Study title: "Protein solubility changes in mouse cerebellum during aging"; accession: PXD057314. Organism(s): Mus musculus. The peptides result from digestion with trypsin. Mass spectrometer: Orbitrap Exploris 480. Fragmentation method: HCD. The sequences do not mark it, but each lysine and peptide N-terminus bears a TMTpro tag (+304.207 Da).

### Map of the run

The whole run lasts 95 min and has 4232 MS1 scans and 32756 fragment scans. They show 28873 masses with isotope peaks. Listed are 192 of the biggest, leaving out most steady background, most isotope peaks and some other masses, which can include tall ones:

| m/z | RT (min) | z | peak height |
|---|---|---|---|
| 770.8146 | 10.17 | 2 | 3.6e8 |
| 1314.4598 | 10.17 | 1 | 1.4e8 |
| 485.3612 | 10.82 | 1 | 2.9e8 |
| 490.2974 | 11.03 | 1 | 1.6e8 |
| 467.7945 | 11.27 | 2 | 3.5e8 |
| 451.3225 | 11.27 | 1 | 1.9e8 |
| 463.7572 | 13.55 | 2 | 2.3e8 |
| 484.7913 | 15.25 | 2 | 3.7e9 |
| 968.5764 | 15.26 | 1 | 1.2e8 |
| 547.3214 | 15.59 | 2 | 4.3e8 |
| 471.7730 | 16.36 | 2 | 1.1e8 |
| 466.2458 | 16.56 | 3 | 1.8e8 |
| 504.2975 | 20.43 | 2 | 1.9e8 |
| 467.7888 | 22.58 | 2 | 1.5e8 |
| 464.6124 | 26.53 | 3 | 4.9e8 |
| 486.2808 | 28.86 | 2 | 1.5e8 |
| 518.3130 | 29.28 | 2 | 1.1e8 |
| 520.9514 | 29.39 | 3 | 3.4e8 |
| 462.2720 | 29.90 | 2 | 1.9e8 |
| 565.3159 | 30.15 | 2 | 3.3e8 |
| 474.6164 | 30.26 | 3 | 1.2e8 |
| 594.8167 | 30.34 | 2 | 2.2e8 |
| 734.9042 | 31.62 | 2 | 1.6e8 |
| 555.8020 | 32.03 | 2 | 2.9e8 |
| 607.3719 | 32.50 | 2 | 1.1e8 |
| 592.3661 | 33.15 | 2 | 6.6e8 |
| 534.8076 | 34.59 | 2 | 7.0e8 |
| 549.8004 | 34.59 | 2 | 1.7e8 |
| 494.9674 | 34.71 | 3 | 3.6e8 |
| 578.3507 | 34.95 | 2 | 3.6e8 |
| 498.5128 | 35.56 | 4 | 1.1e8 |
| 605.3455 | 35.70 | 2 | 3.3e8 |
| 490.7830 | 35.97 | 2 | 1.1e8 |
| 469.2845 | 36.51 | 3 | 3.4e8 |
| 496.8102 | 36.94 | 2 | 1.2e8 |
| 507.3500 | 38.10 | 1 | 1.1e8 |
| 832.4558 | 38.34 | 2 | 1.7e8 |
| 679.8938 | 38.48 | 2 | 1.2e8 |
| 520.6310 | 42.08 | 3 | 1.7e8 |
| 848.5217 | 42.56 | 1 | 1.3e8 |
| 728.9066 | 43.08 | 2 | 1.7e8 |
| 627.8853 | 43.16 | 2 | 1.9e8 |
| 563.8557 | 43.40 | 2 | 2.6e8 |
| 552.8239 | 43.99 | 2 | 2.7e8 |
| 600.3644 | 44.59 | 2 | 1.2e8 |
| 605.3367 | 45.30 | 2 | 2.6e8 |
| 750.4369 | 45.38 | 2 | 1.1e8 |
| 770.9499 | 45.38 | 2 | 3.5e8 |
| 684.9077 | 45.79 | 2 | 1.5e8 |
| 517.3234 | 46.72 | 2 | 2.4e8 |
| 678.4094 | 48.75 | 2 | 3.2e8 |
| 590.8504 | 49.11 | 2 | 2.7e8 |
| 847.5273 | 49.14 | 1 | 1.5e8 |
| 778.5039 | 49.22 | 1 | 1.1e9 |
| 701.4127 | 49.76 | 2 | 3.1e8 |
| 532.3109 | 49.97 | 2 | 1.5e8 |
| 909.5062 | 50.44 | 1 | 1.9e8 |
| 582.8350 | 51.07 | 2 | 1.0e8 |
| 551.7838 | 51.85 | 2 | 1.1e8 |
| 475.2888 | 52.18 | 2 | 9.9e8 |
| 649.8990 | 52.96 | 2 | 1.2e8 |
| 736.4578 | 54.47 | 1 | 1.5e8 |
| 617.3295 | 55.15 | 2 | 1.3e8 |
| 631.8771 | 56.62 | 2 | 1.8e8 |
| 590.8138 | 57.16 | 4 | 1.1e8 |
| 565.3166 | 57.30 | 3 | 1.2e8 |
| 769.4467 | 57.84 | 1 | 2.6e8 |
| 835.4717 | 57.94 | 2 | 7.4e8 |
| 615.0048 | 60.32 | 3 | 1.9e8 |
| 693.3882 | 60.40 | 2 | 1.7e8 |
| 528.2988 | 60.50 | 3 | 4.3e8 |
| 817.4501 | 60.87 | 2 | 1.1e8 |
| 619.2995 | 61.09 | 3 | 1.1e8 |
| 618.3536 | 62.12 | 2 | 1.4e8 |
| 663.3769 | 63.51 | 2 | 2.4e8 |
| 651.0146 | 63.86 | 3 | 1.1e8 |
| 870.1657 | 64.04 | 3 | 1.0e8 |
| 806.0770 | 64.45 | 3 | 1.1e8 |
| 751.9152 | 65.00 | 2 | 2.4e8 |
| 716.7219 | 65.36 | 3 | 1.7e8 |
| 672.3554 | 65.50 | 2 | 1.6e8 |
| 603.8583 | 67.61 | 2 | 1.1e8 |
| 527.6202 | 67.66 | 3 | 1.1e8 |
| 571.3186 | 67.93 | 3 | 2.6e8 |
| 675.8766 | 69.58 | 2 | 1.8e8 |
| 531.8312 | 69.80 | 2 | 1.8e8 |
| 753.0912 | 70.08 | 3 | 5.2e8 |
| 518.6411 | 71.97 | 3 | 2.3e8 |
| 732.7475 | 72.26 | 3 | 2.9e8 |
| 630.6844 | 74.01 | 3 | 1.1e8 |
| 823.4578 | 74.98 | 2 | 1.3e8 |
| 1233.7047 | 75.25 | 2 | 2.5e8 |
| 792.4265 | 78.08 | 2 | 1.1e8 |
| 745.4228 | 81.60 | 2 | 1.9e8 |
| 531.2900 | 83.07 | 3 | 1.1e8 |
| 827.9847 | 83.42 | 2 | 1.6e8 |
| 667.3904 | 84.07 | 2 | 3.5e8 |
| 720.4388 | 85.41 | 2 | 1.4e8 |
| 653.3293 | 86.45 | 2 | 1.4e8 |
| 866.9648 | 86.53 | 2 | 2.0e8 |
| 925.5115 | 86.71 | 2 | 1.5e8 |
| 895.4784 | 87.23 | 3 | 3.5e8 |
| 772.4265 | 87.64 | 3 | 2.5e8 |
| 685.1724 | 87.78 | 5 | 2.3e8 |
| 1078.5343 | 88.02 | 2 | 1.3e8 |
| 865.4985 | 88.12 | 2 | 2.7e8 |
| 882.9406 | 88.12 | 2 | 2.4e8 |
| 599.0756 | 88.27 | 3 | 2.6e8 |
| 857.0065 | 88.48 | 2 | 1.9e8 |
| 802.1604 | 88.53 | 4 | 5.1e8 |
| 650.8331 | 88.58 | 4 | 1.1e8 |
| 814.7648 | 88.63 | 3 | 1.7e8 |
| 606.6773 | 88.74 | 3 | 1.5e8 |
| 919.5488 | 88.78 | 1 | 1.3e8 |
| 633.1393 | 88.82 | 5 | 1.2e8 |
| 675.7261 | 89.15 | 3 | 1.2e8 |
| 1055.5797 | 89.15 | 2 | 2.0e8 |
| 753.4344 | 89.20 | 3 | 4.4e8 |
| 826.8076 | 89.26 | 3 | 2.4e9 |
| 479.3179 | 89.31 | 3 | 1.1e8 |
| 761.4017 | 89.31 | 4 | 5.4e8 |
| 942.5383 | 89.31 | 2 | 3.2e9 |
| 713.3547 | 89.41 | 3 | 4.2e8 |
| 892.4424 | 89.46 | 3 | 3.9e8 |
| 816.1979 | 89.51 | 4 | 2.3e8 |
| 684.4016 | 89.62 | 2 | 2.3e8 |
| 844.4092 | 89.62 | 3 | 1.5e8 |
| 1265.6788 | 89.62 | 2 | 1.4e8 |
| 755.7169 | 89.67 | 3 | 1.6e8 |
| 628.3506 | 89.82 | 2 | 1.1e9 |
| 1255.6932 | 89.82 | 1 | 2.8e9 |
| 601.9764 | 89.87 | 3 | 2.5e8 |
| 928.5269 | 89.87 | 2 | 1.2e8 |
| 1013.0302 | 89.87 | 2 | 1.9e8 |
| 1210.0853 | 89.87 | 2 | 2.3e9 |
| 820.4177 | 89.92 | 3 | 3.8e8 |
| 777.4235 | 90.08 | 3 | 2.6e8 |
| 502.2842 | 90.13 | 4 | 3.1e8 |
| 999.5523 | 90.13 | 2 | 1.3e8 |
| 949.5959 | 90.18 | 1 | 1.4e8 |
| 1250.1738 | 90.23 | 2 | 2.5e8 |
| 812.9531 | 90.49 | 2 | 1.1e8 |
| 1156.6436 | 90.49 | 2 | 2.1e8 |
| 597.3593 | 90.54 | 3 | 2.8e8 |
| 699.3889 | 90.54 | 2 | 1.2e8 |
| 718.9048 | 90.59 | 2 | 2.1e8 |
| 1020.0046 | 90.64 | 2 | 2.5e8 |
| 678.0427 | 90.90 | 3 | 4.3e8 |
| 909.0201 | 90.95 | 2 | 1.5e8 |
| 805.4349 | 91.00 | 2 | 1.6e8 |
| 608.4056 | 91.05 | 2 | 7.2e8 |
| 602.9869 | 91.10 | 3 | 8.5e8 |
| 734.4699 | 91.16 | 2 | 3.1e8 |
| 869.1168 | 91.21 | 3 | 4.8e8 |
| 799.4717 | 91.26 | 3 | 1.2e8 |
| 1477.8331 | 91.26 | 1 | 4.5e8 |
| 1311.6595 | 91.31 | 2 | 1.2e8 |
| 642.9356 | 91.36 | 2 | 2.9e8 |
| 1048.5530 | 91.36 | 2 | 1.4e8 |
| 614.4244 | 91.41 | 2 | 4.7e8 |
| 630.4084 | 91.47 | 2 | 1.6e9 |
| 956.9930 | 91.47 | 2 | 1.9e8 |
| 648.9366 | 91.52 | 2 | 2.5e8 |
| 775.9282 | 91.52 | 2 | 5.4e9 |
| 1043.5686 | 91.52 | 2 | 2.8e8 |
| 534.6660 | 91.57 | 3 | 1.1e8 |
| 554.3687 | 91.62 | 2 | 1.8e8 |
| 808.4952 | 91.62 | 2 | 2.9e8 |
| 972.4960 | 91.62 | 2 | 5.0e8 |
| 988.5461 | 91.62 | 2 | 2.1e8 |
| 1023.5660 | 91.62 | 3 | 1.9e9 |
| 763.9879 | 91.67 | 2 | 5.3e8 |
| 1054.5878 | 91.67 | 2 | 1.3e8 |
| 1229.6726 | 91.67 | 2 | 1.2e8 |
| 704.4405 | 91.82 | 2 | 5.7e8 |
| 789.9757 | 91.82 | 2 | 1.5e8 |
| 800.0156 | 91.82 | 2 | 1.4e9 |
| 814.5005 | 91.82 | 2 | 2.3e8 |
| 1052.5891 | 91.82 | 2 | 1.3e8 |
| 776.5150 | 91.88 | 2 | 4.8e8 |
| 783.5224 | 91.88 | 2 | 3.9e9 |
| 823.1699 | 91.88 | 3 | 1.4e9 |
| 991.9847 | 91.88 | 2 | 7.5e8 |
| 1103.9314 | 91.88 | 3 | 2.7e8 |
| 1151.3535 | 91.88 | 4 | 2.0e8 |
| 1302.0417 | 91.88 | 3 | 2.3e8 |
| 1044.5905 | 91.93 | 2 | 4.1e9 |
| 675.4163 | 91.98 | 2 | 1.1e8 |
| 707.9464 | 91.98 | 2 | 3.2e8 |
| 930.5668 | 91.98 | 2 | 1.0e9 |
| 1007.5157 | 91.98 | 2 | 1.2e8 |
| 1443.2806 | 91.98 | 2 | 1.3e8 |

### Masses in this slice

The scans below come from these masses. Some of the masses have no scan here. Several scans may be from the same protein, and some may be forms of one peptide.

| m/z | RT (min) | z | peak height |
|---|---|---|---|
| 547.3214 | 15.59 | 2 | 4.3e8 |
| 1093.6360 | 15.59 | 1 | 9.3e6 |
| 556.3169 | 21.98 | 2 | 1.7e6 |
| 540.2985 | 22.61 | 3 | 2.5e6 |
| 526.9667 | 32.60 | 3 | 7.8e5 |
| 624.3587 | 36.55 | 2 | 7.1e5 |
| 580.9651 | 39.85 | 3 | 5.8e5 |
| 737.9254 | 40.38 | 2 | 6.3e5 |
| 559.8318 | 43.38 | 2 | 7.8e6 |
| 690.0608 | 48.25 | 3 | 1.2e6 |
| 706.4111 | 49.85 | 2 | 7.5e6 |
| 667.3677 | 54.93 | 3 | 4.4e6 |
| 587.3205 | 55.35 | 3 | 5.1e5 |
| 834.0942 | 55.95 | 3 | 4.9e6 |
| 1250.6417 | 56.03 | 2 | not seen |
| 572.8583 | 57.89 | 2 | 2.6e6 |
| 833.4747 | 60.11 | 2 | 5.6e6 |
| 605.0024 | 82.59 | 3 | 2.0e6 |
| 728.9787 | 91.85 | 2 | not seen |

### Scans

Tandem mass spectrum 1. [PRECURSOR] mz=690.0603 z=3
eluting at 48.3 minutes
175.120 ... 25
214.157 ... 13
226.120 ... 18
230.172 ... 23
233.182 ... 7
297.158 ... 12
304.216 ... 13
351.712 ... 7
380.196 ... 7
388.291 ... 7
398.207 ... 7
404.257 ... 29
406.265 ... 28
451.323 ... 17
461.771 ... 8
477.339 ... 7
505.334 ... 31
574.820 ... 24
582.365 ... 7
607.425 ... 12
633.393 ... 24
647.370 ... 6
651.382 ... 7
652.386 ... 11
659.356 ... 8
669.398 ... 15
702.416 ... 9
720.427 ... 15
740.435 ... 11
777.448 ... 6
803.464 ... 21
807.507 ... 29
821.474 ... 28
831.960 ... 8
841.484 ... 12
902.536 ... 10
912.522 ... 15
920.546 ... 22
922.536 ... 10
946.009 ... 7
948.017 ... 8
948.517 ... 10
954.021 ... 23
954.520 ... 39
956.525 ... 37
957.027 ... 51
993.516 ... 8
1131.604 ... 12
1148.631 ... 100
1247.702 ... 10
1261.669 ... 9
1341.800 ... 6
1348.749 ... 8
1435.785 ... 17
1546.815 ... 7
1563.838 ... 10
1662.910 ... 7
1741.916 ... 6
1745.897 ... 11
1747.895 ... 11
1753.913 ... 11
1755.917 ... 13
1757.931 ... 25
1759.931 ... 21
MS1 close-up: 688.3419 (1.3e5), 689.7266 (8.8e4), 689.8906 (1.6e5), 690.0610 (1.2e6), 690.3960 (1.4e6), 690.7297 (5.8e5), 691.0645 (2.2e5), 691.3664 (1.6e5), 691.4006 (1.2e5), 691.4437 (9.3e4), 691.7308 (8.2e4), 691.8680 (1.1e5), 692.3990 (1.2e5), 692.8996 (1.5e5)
Ranking: {"TVQSTVPEDAEKR": "99%"}
Assigned peaks: y7 = 1148.631 | b2 = 505.334 | y4 = 807.507 | y4++ = 404.257 | b5 = 821.474 | b1 = 406.265 | y1 = 175.120 | b3 = 633.393 | y7++ = 574.820 | b6 = 920.546 | b5-H2O = 803.464 | y10 = 1435.785 | b4 = 720.427 | y2++ = 304.216 | y7-NH3 = 1131.604 | y2 = 607.425 | y8 = 1247.702 | b6-H2O = 902.536 | y11 = 1563.838 | y5 = 922.536 | b4-H2O = 702.416 | b9 = 1261.669 | y9 = 1348.749 | y5++ = 461.771 | y12++ = 831.960 | y11-NH3 = 1546.815 | a2 = 477.339 | y12 = 1662.910

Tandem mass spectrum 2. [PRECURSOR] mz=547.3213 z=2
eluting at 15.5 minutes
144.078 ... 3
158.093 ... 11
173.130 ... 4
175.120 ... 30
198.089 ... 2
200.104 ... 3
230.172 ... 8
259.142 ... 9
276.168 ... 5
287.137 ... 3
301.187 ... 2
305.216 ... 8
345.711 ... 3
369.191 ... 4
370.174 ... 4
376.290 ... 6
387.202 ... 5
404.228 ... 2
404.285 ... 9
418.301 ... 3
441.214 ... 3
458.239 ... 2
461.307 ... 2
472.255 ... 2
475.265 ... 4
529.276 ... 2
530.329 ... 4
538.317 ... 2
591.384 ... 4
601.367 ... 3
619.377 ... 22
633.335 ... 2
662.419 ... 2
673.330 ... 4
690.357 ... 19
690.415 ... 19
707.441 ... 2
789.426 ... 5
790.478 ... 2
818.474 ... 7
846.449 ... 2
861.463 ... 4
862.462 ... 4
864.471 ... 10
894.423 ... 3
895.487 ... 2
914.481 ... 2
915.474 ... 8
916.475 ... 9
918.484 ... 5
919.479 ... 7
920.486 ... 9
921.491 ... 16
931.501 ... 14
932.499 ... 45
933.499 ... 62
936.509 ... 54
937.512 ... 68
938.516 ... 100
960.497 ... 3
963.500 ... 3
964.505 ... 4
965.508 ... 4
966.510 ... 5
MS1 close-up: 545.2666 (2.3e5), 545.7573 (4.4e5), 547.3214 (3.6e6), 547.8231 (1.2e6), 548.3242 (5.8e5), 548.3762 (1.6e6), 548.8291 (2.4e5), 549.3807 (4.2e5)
Ranking: {"VGSAAQTR": "99%"}
Assigned peaks: y1 = 175.120 | b4 = 619.377 | b5 = 690.415 | y7 = 690.357 | y1-NH3 = 158.093 | b1 = 404.285 | y2-NH3 = 259.142 | intact tag = 305.216 | b6 = 818.474 | a1 = 376.290 | y2 = 276.168 | y3-NH3 = 387.202 | y4 = 475.265 | a4 = 591.384 | y7-NH3 = 673.330 | b3-H2O = 530.329 | int. GSAA = 287.137 | b4-H2O = 601.367 | y6 = 633.335 | y5-NH3 = 529.276 | a5 = 662.419 | y3 = 404.228 | b2 = 461.307 | y4-NH3 = 458.239 | a6 = 790.478 | prec-H2O++ = 538.317

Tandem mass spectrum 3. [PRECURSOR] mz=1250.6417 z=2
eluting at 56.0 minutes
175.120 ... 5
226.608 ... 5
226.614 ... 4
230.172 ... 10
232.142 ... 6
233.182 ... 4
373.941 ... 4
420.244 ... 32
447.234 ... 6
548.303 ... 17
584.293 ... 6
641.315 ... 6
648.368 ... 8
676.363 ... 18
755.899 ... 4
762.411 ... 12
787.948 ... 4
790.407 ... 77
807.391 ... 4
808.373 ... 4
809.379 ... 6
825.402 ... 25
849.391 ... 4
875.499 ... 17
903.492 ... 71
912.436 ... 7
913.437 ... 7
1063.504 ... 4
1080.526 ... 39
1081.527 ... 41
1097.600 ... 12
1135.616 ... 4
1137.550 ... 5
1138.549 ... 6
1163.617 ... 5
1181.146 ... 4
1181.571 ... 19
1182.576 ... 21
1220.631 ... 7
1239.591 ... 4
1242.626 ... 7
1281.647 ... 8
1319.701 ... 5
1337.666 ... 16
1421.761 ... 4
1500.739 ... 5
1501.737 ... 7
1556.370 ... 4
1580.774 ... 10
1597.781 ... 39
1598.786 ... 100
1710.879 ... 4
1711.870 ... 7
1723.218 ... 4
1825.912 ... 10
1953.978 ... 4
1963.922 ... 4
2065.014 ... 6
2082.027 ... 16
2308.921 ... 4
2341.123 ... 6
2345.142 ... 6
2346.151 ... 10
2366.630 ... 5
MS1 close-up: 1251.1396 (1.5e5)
Ranking: {"DQQNLPYGVTPASPSGHSQGR": "99%"}
Assigned peaks: b4 = 790.407 | b5 = 903.492 | y11 isotope = 1081.527 | y16 = 1597.781 | y11 = 1080.526 | b1 = 420.244 | y8 = 825.402 | y12 isotope = 1182.576 | y12 = 1181.571 | b3 = 676.363 | a5 = 875.499 | b2 = 548.303 | y14 = 1337.666 | a4 = 762.411 | a3 = 648.368 | y15 isotope = 1501.737 | y9 isotope = 913.437 | y9 = 912.436 | y17 isotope = 1711.870 | b8 = 1220.631 | y6 = 641.315 | y4 = 447.234 | y5 = 584.293 | y2 = 232.142 | b7 = 1163.617 | y1 = 175.120 | b9 = 1319.701 | y15 = 1500.739 | y11-NH3 = 1063.504 | y17 = 1710.879 | a7 = 1135.616 | y8-NH3 = 808.373 | y8-H2O = 807.391

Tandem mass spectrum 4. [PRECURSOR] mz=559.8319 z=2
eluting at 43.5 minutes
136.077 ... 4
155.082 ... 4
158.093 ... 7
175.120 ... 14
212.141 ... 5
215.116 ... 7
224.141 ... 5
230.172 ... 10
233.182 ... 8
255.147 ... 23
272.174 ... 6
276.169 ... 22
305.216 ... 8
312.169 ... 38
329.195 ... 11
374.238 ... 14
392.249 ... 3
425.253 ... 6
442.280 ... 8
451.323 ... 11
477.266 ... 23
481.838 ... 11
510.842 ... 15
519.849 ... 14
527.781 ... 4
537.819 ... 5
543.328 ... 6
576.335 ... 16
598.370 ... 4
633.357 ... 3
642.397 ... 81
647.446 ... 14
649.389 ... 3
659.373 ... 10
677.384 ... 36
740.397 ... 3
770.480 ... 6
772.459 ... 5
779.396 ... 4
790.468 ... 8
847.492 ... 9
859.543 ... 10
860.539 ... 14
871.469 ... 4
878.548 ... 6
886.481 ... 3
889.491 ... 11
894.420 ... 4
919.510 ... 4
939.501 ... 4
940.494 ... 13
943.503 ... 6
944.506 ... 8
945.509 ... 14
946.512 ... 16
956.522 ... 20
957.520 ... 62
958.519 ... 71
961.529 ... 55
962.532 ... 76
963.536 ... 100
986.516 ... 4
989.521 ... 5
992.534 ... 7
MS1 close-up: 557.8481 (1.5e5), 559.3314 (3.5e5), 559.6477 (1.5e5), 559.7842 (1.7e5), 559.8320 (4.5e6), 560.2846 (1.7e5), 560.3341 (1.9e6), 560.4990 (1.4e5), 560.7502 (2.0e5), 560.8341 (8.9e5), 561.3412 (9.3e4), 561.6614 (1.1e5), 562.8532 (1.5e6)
Ranking: {"GDVTIGPR": "99%"}
Assigned peaks: y6 = 642.397 | y3-NH3 = 312.169 | b4 = 677.384 | b2 = 477.266 | y2-NH3 = 255.147 | b3 = 576.335 | y1 = 175.120 | y3 = 329.195 | b4-H2O = 659.373 | b6 = 847.492 | y4 = 442.280 | b5 = 790.468 | intact tag = 305.216 | y1-NH3 = 158.093 | y2 = 272.174 | y5 = 543.328 | y4-NH3 = 425.253 | b5-H2O = 772.459 | y7-NH3 = 740.397 | a4 = 649.389

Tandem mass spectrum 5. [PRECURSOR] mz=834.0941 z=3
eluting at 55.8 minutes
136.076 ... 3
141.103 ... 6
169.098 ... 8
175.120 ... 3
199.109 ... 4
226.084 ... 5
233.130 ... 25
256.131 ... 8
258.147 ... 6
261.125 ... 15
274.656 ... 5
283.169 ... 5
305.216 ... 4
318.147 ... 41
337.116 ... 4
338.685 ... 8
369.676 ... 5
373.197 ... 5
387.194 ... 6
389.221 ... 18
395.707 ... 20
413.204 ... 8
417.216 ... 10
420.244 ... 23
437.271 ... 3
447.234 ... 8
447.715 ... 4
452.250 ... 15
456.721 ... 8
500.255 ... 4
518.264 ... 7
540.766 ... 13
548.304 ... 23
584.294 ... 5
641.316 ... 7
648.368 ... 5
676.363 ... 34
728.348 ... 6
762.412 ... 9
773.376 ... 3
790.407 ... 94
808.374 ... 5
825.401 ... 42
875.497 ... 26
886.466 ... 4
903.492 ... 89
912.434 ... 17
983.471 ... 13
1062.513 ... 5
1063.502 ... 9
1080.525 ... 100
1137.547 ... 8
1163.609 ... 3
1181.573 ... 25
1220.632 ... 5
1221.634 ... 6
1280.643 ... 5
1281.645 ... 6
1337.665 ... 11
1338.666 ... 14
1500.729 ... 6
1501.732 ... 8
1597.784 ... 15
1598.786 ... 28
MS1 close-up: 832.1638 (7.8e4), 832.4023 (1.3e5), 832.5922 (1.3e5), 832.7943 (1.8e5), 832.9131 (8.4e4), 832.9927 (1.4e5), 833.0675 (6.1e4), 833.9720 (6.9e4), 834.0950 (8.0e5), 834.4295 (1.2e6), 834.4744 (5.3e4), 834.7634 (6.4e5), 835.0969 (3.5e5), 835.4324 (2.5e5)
The same neutral mass as scan 3, in a different charge state and at about the same time. The peaks in common include that scan's y6, y8, y9, y11, y12, y14, y15 and y16.
Ranking: {"DQQNLPYGVTPASPSGHSQGR": "99%"}
Assigned peaks: y11 = 1080.525 | b4 = 790.407 | b5 = 903.492 | y8 = 825.401 | int. PYG = 318.147 | b3 = 676.363 | y16 isotope = 1598.786 | a5 = 875.497 | y12 = 1181.573 | int. PY-CO = 233.130 | b1 = 420.244 | b2 = 548.304 | y9 = 912.434 | y16 = 1597.784 | int. PY = 261.125 | y14 isotope = 1338.666 | y11++ = 540.766 | y10 = 983.471 | y14 = 1337.665 | int. PYGV = 417.216 | a4 = 762.412 | y11-NH3 = 1063.502 | int. PA = 169.098 | y9++ = 456.721 | y15 isotope = 1501.732 | y4 = 447.234 | y8++ = 413.204 | int. PAS = 256.131 | int. PYGVT = 518.264 | y6 = 641.316 | y7 = 728.348 | y13 isotope = 1281.645 | y15 = 1500.729 | int. PA-CO = 141.103 | int. GVT = 258.147 | b8 isotope = 1221.634 | b8 = 1220.632 | y5 = 584.294 | y8-NH3 = 808.374 | a3 = 648.368 | y11-H2O = 1062.513 | y13 = 1280.643 | b5-NH3 = 886.466 | intact tag = 305.216 | int. TP = 199.109 | y9-H2O++ = 447.715 | y1 = 175.120 | b4-NH3 = 773.376 | imm(Y) = 136.076 | b7 = 1163.609

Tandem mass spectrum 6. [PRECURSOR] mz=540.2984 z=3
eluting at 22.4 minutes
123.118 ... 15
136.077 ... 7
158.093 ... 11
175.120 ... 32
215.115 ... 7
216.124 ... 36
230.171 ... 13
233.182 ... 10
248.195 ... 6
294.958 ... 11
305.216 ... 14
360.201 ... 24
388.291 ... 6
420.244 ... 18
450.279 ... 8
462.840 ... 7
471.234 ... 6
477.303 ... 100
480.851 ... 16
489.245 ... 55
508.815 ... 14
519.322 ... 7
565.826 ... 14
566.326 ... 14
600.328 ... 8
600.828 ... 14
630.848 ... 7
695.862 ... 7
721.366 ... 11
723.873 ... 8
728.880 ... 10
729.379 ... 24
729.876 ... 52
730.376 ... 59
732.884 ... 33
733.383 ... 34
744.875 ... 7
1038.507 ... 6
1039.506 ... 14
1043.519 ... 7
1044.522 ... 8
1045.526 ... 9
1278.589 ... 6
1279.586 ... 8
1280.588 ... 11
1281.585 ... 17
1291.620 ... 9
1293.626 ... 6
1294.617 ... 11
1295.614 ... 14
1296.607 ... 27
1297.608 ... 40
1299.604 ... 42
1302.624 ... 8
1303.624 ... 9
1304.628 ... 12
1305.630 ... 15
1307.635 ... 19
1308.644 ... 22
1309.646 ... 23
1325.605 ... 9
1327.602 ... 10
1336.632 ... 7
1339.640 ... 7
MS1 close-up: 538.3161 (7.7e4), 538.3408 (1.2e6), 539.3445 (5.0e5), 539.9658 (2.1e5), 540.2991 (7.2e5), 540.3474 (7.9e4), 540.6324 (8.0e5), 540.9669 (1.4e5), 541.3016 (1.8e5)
Ranking: {"DYKDEQGR": "99%"}
Assigned peaks: y4 = 489.245 | y1 = 175.120 | y3 = 360.201 | b1 = 420.244 | b4++ isotope = 566.326 | b4++ = 565.826 | intact tag = 305.216 | y1-NH3 = 158.093 | y7++ = 600.328 | y2-NH3 = 215.115 | imm(Y) = 136.077 | y4-H2O = 471.234

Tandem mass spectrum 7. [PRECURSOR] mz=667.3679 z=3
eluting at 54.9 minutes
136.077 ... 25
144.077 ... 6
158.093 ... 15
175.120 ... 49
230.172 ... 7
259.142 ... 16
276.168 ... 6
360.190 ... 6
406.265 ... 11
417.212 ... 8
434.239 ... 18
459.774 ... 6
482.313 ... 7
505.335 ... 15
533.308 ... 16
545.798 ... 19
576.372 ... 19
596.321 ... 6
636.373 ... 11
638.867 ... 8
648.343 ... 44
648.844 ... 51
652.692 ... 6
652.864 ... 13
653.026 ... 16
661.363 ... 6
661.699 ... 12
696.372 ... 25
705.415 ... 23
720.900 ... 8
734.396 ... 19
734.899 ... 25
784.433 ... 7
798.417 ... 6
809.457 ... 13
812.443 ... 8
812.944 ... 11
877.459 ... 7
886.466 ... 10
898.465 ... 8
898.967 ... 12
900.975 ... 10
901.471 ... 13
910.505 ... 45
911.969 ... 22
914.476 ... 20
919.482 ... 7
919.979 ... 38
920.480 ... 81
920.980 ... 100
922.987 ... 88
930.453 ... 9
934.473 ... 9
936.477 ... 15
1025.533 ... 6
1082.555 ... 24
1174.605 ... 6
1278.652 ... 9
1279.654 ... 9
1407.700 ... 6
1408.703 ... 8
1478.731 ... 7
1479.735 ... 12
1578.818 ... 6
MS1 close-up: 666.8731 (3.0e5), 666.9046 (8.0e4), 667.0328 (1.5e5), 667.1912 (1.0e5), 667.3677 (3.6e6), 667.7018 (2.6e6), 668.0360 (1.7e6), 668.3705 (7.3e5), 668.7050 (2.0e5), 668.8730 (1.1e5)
Ranking: {"TVAEGRGDTLYVGTTR": "99%"}
Assigned peaks: y12++ isotope = 648.844 | y1 = 175.120 | y8 = 910.505 | y12++ = 648.343 | b11++ isotope = 734.899 | imm(Y) = 136.077 | y6 = 696.372 | y10 = 1082.555 | b4 = 705.415 | b3 = 576.372 | b8++ = 545.798 | b11++ = 734.396 | y4 = 434.239 | y2-NH3 = 259.142 | y5 = 533.308 | y1-NH3 = 158.093 | b2 = 505.335 | b10++ = 652.864 | y7 = 809.457 | prec-H2O+++ isotope = 661.699 | b13++ isotope = 812.944 | b1 = 406.265 | y12-NH3 isotope = 1279.654 | y12-NH3 = 1278.652 | b13++ = 812.443 | y4-NH3 = 417.212 | y13-NH3 isotope = 1408.703 | y14-NH3 = 1478.731 | b9++ = 596.321 | y2 = 276.168 | y3-NH3 = 360.190 | y9 = 1025.533 | b9-NH3 = 1174.605 | y13-NH3 = 1407.700 | b6++ = 459.774 | prec-H2O+++ = 661.363

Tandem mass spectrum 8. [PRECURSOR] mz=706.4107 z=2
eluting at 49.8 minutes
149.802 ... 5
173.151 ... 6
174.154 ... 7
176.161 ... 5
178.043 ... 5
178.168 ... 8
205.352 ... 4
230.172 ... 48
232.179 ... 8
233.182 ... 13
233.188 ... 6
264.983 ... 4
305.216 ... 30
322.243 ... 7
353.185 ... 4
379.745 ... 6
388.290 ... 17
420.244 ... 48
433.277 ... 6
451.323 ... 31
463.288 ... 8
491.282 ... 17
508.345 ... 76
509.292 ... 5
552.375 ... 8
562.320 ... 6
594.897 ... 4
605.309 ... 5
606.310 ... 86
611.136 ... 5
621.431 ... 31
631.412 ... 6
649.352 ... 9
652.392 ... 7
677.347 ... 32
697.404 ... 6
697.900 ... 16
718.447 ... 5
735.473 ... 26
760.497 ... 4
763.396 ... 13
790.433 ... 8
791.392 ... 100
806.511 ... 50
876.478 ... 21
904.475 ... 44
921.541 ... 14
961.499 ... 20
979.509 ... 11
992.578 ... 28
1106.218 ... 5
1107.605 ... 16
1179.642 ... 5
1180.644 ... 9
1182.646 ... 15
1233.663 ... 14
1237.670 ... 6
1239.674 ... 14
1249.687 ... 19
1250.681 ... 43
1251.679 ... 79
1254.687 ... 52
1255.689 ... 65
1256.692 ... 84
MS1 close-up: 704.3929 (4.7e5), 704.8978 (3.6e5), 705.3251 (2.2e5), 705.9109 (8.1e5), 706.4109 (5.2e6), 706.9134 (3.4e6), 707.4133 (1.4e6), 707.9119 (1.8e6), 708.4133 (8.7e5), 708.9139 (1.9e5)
Ranking: {"DADANLGK": "99%"}
Assigned peaks: b5 = 791.392 | b3 = 606.310 | y2 = 508.345 | y5 = 806.511 | b1 = 420.244 | b6 = 904.475 | b4 = 677.347 | y1 = 451.323 | y3 = 621.431 | intact tag = 305.216 | y7 = 992.578 | y4 = 735.473 | a6 = 876.478 | b7 = 961.499 | b2 = 491.282 | prec-NH3++ = 697.900 | y6 = 921.541 | a5 = 763.396 | a4 = 649.352 | a2 = 463.288 | prec-H2O++ = 697.404 | y4-NH3 = 718.447

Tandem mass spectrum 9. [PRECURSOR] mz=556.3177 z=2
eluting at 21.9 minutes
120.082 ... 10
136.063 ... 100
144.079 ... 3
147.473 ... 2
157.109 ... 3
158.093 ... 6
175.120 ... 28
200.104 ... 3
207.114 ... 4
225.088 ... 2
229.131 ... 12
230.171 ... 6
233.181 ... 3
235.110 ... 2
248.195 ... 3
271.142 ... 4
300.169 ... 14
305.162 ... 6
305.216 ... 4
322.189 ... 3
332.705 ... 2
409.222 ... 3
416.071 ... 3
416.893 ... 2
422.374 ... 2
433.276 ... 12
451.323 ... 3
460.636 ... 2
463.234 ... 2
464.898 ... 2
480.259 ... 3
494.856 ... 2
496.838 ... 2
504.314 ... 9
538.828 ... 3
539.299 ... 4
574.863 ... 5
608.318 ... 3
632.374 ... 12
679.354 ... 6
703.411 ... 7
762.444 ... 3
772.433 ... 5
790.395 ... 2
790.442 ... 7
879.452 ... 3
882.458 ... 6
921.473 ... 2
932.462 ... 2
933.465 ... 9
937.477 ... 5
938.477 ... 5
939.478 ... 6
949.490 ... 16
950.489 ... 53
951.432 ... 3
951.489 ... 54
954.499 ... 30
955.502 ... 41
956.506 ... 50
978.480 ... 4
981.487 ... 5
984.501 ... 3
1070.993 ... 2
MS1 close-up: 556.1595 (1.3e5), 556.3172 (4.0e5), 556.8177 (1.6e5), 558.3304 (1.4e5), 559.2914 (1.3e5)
Ranking: {"QAQASFR": "99%"}
Assigned peaks: y1 = 175.120 | b1 = 433.276 | b3 = 632.374 | imm(F) = 120.082 | b2 = 504.314 | b5 = 790.442 | b4 = 703.411 | y1-NH3 = 158.093 | y2-NH3 = 305.162 | y6 = 679.354 | b5-H2O = 772.433 | intact tag = 305.216 | y2 = 322.189 | y5 = 608.318 | y4 = 480.259 | a5 = 762.444 | y3 = 409.222 | y1-H2O = 157.109 | y4-NH3 = 463.234

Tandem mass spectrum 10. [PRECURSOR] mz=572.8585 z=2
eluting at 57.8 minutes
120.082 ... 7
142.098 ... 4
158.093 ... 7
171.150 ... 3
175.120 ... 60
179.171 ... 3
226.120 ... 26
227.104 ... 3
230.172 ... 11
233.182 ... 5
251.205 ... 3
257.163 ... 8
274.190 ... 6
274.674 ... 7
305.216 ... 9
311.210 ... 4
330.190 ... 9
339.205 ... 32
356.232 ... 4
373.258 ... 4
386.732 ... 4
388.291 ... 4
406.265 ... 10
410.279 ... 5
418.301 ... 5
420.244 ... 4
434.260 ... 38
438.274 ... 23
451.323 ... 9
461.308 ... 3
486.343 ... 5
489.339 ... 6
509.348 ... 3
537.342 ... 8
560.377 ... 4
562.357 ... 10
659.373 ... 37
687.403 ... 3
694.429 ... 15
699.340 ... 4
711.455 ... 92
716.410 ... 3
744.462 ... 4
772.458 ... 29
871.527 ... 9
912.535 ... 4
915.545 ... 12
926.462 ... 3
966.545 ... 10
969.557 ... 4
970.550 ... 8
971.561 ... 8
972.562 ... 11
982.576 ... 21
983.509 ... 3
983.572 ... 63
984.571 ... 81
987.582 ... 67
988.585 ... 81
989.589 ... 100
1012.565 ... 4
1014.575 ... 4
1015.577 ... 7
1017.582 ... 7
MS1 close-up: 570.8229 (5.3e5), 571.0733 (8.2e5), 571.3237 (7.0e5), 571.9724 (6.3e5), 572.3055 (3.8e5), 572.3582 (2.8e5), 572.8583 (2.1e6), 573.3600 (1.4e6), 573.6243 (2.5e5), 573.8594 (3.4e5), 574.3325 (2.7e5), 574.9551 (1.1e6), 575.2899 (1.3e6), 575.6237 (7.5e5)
Ranking: {"EPQLVVR": "99%"}
Assigned peaks: y6 = 711.455 | y1 = 175.120 | b1 = 434.260 | b3 = 659.373 | int. PQL = 339.205 | b4 = 772.458 | int. PQLV = 438.274 | y6-NH3 = 694.429 | a1 = 406.265 | intact tag = 305.216 | b5 = 871.527 | int. PQLVV = 537.342 | y2-NH3 = 257.163 | y1-NH3 = 158.093 | y2 = 274.190 | y4 = 486.343 | y6++ = 356.232 | y3 = 373.258 | a4 = 744.462

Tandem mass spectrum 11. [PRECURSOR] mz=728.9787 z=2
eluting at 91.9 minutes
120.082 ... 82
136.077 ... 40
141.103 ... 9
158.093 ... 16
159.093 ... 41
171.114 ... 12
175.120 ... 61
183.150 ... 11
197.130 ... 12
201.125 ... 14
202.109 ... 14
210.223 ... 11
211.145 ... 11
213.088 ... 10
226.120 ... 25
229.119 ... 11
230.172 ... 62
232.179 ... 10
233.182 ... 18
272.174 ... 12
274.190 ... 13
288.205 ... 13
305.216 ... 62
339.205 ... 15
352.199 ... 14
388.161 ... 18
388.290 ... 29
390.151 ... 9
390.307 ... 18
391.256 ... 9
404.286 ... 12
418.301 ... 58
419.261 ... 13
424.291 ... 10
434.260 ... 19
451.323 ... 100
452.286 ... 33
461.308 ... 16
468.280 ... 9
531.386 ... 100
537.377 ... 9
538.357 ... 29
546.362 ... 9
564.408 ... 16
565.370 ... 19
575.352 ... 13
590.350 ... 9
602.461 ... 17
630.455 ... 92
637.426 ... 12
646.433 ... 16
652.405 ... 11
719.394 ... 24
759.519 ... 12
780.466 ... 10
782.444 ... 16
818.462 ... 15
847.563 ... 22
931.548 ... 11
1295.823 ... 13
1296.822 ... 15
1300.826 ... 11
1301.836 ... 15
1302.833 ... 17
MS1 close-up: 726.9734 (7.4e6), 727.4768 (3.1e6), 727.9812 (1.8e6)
Ranking: {"FISQLLK": "98%"}
Assigned peaks: y1 = 451.323 | imm(F) = 120.082 | intact tag = 305.216 | b1 = 452.286 | b2 = 565.370 | y2 = 564.408 | b3 = 652.405 | a1 = 424.291 | b4 = 780.466 | a2 = 537.377

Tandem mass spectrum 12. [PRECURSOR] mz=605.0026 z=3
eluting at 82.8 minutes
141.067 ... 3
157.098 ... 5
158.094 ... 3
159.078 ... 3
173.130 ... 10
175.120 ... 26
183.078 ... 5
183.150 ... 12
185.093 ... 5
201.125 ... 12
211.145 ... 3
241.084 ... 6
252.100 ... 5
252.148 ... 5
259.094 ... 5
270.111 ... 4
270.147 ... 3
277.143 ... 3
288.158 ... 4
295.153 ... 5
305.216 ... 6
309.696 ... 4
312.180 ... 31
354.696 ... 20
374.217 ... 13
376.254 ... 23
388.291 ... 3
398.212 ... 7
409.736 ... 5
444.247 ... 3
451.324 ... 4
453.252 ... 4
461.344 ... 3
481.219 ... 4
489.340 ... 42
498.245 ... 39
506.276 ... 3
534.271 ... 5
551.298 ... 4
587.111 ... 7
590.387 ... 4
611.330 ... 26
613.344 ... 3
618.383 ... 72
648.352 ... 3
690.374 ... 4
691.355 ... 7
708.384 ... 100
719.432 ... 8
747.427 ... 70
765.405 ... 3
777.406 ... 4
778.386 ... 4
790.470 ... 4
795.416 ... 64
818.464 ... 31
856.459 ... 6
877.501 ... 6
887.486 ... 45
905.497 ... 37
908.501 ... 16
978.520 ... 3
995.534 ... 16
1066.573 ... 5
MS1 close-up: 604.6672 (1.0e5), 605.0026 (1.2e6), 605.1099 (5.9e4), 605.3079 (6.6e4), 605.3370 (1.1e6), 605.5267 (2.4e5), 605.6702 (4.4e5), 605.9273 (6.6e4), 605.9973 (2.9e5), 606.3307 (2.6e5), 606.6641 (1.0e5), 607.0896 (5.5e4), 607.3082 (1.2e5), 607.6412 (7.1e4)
Ranking: {"ALEEASLSPLGEHR": "99%"}
Assigned peaks: y6 = 708.384 | b3 = 618.383 | b4 = 747.427 | y7 = 795.416 | b6-H2O = 887.486 | b2 = 489.340 | y4 = 498.245 | b6 = 905.497 | y2 = 312.180 | b5 = 818.464 | y5 = 611.330 | y1 = 175.120 | b1 = 376.254 | y6++ = 354.696 | y9 = 995.534 | y8 = 908.501 | int. PL-CO = 183.150 | int. SL = 201.125 | int. SL-CO = 173.130 | a4 = 719.432 | y6-NH3 = 691.355 | y7++ = 398.212 | a6 = 877.501 | int. EE-H2O = 241.084 | intact tag = 305.216 | y2-NH3 = 295.153 | int. EE = 259.094 | int. SP = 185.093 | y10 = 1066.573 | int. SP-CO = 157.098 | int. PLGEH = 534.271 | y7-H2O = 777.406 | a3 = 590.387 | y4-NH3 = 481.219 | y7-NH3 = 778.386 | int. SLS = 288.158 | y6-H2O = 690.374 | a5 = 790.470 | int. AS = 159.078 | int. SLS-H2O = 270.147 | a2 = 461.344 | y1-NH3 = 158.094 | int. AS-H2O = 141.067 | int. PL = 211.145

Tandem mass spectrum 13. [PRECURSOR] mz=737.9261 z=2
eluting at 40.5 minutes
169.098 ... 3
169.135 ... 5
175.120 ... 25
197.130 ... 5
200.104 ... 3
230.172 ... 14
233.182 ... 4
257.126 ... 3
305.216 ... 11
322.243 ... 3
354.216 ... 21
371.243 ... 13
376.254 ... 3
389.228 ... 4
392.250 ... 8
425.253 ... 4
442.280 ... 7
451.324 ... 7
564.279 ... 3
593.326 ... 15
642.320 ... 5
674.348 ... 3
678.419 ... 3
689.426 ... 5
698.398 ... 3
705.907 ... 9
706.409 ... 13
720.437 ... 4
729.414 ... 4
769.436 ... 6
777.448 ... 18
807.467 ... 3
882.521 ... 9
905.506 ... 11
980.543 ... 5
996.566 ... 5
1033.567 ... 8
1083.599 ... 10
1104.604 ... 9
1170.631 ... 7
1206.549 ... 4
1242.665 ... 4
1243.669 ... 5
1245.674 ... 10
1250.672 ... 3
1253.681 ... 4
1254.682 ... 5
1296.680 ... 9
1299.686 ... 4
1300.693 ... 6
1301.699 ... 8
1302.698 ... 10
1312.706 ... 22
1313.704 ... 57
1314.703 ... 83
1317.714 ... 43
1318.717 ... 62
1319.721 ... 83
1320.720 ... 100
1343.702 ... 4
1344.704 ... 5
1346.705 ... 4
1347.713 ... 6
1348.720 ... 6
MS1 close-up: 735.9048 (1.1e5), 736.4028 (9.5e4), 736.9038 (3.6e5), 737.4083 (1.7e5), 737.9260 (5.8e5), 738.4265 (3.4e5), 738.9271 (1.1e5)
Ranking: {"SSNLAQQAPVR": "99%"}
Assigned peaks: y1 = 175.120 | y3-NH3 = 354.216 | b5 = 777.448 | b3 = 593.326 | b4 = 706.409 | y3 = 371.243 | b6 = 905.506 | intact tag = 305.216 | y10 = 1083.599 | y8 = 882.521 | b8 = 1104.604 | b1 = 392.250 | b7 = 1033.567 | y4 = 442.280 | y7 = 769.436 | y9 = 996.566 | y4-NH3 = 425.253 | prec-NH3++ = 729.414 | y6 = 698.398 | a4 = 678.419

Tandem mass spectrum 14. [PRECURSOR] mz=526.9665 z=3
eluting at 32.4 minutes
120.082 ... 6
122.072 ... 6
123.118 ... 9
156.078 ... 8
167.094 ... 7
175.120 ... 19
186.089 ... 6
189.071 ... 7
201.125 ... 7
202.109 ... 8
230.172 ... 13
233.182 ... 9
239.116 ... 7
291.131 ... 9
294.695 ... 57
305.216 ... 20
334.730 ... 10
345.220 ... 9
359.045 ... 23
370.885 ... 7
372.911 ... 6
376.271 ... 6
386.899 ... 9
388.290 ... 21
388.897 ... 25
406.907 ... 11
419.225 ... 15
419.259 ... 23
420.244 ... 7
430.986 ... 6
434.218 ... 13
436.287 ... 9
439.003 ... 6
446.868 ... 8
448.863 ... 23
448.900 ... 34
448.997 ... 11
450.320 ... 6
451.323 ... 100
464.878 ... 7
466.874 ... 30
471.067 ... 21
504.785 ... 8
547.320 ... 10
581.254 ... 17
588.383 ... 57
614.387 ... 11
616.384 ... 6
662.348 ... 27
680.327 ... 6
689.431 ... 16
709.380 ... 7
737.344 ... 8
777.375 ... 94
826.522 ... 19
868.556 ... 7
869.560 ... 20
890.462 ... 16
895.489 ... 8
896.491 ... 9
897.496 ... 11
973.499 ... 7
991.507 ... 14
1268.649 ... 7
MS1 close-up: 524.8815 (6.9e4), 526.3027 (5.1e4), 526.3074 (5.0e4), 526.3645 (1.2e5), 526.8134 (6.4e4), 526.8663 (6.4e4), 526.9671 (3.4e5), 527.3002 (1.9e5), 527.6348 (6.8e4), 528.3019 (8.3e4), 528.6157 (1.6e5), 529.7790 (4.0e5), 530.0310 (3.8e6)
Ranking: {"NQDDLTHK": "99%"}
Assigned peaks: y1 = 451.323 | b4 = 777.375 | y2++ = 294.695 | y2 = 588.383 | b3 = 662.348 | b1 = 419.259 | intact tag = 305.216 | b5 = 890.462 | y3 = 689.431 | b6 = 991.507 | b2 = 547.320 | y3++ = 345.220 | int. TH = 239.116 | b6-H2O = 973.499

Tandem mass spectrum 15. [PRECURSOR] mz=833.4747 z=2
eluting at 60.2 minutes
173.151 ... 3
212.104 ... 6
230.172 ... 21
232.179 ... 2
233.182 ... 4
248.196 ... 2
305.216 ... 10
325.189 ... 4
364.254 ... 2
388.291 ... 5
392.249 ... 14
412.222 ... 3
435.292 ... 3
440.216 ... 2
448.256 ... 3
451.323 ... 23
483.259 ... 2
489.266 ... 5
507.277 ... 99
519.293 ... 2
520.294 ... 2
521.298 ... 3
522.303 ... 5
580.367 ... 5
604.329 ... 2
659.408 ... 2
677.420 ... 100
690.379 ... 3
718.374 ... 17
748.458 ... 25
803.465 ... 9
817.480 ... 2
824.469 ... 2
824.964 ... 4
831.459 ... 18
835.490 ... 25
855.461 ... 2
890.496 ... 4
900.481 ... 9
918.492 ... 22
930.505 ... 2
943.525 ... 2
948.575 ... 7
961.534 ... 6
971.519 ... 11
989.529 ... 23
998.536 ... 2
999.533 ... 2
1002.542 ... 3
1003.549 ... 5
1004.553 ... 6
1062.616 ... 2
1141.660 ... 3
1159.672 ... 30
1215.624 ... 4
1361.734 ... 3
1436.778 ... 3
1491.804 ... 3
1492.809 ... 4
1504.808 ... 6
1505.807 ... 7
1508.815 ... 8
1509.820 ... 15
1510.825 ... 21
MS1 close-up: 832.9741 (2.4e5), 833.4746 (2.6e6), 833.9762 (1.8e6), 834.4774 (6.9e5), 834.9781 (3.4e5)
Ranking: {"SDPNLSAPEK": "99%"}
Assigned peaks: y3 = 677.420 | b2 = 507.277 | y8 = 1159.672 | y4 = 748.458 | y5 = 835.490 | y1 = 451.323 | b7 = 989.529 | b6 = 918.492 | b5 = 831.459 | b4 = 718.374 | b1 = 392.249 | b7-H2O = 971.519 | intact tag = 305.216 | a5 = 803.465 | b6-H2O = 900.481 | y6 = 948.575 | int. PN = 212.104 | a7 = 961.534 | b2-H2O = 489.266 | y2 = 580.367 | b9 = 1215.624 | a6 = 890.496 | int. PNL = 325.189 | prec-NH3++ = 824.964 | y8-H2O = 1141.660 | a4 = 690.379 | int. PNLS = 412.222 | prec-H2O++ = 824.469 | y5-H2O = 817.480 | a1 = 364.254 | y7 = 1062.616 | y3-H2O = 659.408 | int. PNLSA = 483.259 | int. DPNL = 440.216 | b3 = 604.329

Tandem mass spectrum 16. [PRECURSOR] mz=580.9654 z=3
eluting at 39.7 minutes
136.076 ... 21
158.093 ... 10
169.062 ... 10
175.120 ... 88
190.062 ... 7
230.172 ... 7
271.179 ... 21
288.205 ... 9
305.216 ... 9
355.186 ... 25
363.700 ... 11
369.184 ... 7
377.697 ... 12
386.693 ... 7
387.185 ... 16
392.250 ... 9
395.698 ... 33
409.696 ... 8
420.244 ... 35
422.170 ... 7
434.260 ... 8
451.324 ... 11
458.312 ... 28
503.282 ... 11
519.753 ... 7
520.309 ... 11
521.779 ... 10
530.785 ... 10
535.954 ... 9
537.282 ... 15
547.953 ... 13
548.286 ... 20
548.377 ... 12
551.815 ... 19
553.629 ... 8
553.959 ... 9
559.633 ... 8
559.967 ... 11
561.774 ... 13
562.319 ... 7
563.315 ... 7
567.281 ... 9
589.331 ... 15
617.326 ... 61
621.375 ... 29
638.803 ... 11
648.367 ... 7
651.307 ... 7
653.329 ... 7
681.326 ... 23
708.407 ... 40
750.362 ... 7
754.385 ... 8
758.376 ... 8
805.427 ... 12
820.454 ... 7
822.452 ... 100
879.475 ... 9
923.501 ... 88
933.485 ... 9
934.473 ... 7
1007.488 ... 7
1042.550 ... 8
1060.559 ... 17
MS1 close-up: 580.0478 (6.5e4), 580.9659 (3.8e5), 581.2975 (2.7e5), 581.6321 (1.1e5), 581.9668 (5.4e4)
Ranking: {"DM[Oxidation]NHTNSYGIIR": "99%"}
Assigned peaks: y7 = 822.452 | y1 = 175.120 | y8 = 923.501 | b3-CH4SO = 617.326 | y6 = 708.407 | b1 = 420.244 | y5 = 621.375 | y4 = 458.312 | b3 = 681.326 | imm(Y) = 136.076 | y2-NH3 = 271.179 | y9 = 1060.559 | y7-NH3 = 805.427 | prec-CH4SO+++ isotope = 559.967 | b2-CH4SO = 503.282 | y1-NH3 = 158.093 | y9++ = 530.785 | y9-H2O++ = 521.779 | intact tag = 305.216 | a1 = 392.250 | b2 = 567.281 | y2 = 288.205 | b4++ = 409.696 | b4-CH4SO = 754.385 | prec-CH4SO+++ = 559.633 | y9-H2O = 1042.550 | a3 = 653.329 | int. NSYG = 422.170

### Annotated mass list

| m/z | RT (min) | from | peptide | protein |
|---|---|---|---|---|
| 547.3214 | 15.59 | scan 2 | VGSAAQTR | Atp5f1a |
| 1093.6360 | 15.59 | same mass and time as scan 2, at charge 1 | VGSAAQTR | Atp5f1a |
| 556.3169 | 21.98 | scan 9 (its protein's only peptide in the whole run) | QAQASFR | Vma22 (rests on one peptide) |
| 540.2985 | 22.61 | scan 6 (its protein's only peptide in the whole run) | DYKDEQGR | Pbrm1 (rests on one peptide) |
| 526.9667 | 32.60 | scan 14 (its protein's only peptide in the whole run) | NQDDLTHK | Polr2a (rests on one peptide) |
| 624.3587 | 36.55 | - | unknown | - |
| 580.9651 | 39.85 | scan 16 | DM[Oxidation]NHTNSYGIIR | Prpf8 |
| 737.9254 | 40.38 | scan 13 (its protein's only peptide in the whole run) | SSNLAQQAPVR | Mtss1 (rests on one peptide) |
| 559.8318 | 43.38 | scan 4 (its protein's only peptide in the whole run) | GDVTIGPR | Dctn6 (rests on one peptide) |
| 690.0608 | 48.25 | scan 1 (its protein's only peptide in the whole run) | TVQSTVPEDAEKR | Dock11 (rests on one peptide) |
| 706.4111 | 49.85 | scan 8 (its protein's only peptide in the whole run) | DADANLGK | Vti1a (rests on one peptide) |
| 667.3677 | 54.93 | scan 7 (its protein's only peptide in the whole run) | TVAEGRGDTLYVGTTR | Eml2 (rests on one peptide) |
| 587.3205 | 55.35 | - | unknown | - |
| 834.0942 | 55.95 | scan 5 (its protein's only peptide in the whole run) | DQQNLPYGVTPASPSGHSQGR | Mark2 (rests on one peptide) |
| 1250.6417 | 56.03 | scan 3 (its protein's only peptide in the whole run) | DQQNLPYGVTPASPSGHSQGR | Mark2 (rests on one peptide) |
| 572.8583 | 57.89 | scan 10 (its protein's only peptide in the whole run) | EPQLVVR | Alkbh3 (rests on one peptide) |
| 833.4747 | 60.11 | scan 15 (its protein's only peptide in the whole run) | SDPNLSAPEK | Dock4 (rests on one peptide) |
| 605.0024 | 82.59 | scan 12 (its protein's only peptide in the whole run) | ALEEASLSPLGEHR | Cnksr2 (rests on one peptide) |
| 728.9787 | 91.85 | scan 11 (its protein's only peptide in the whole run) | FISQLLK | Ppp6r2 (rests on one peptide) |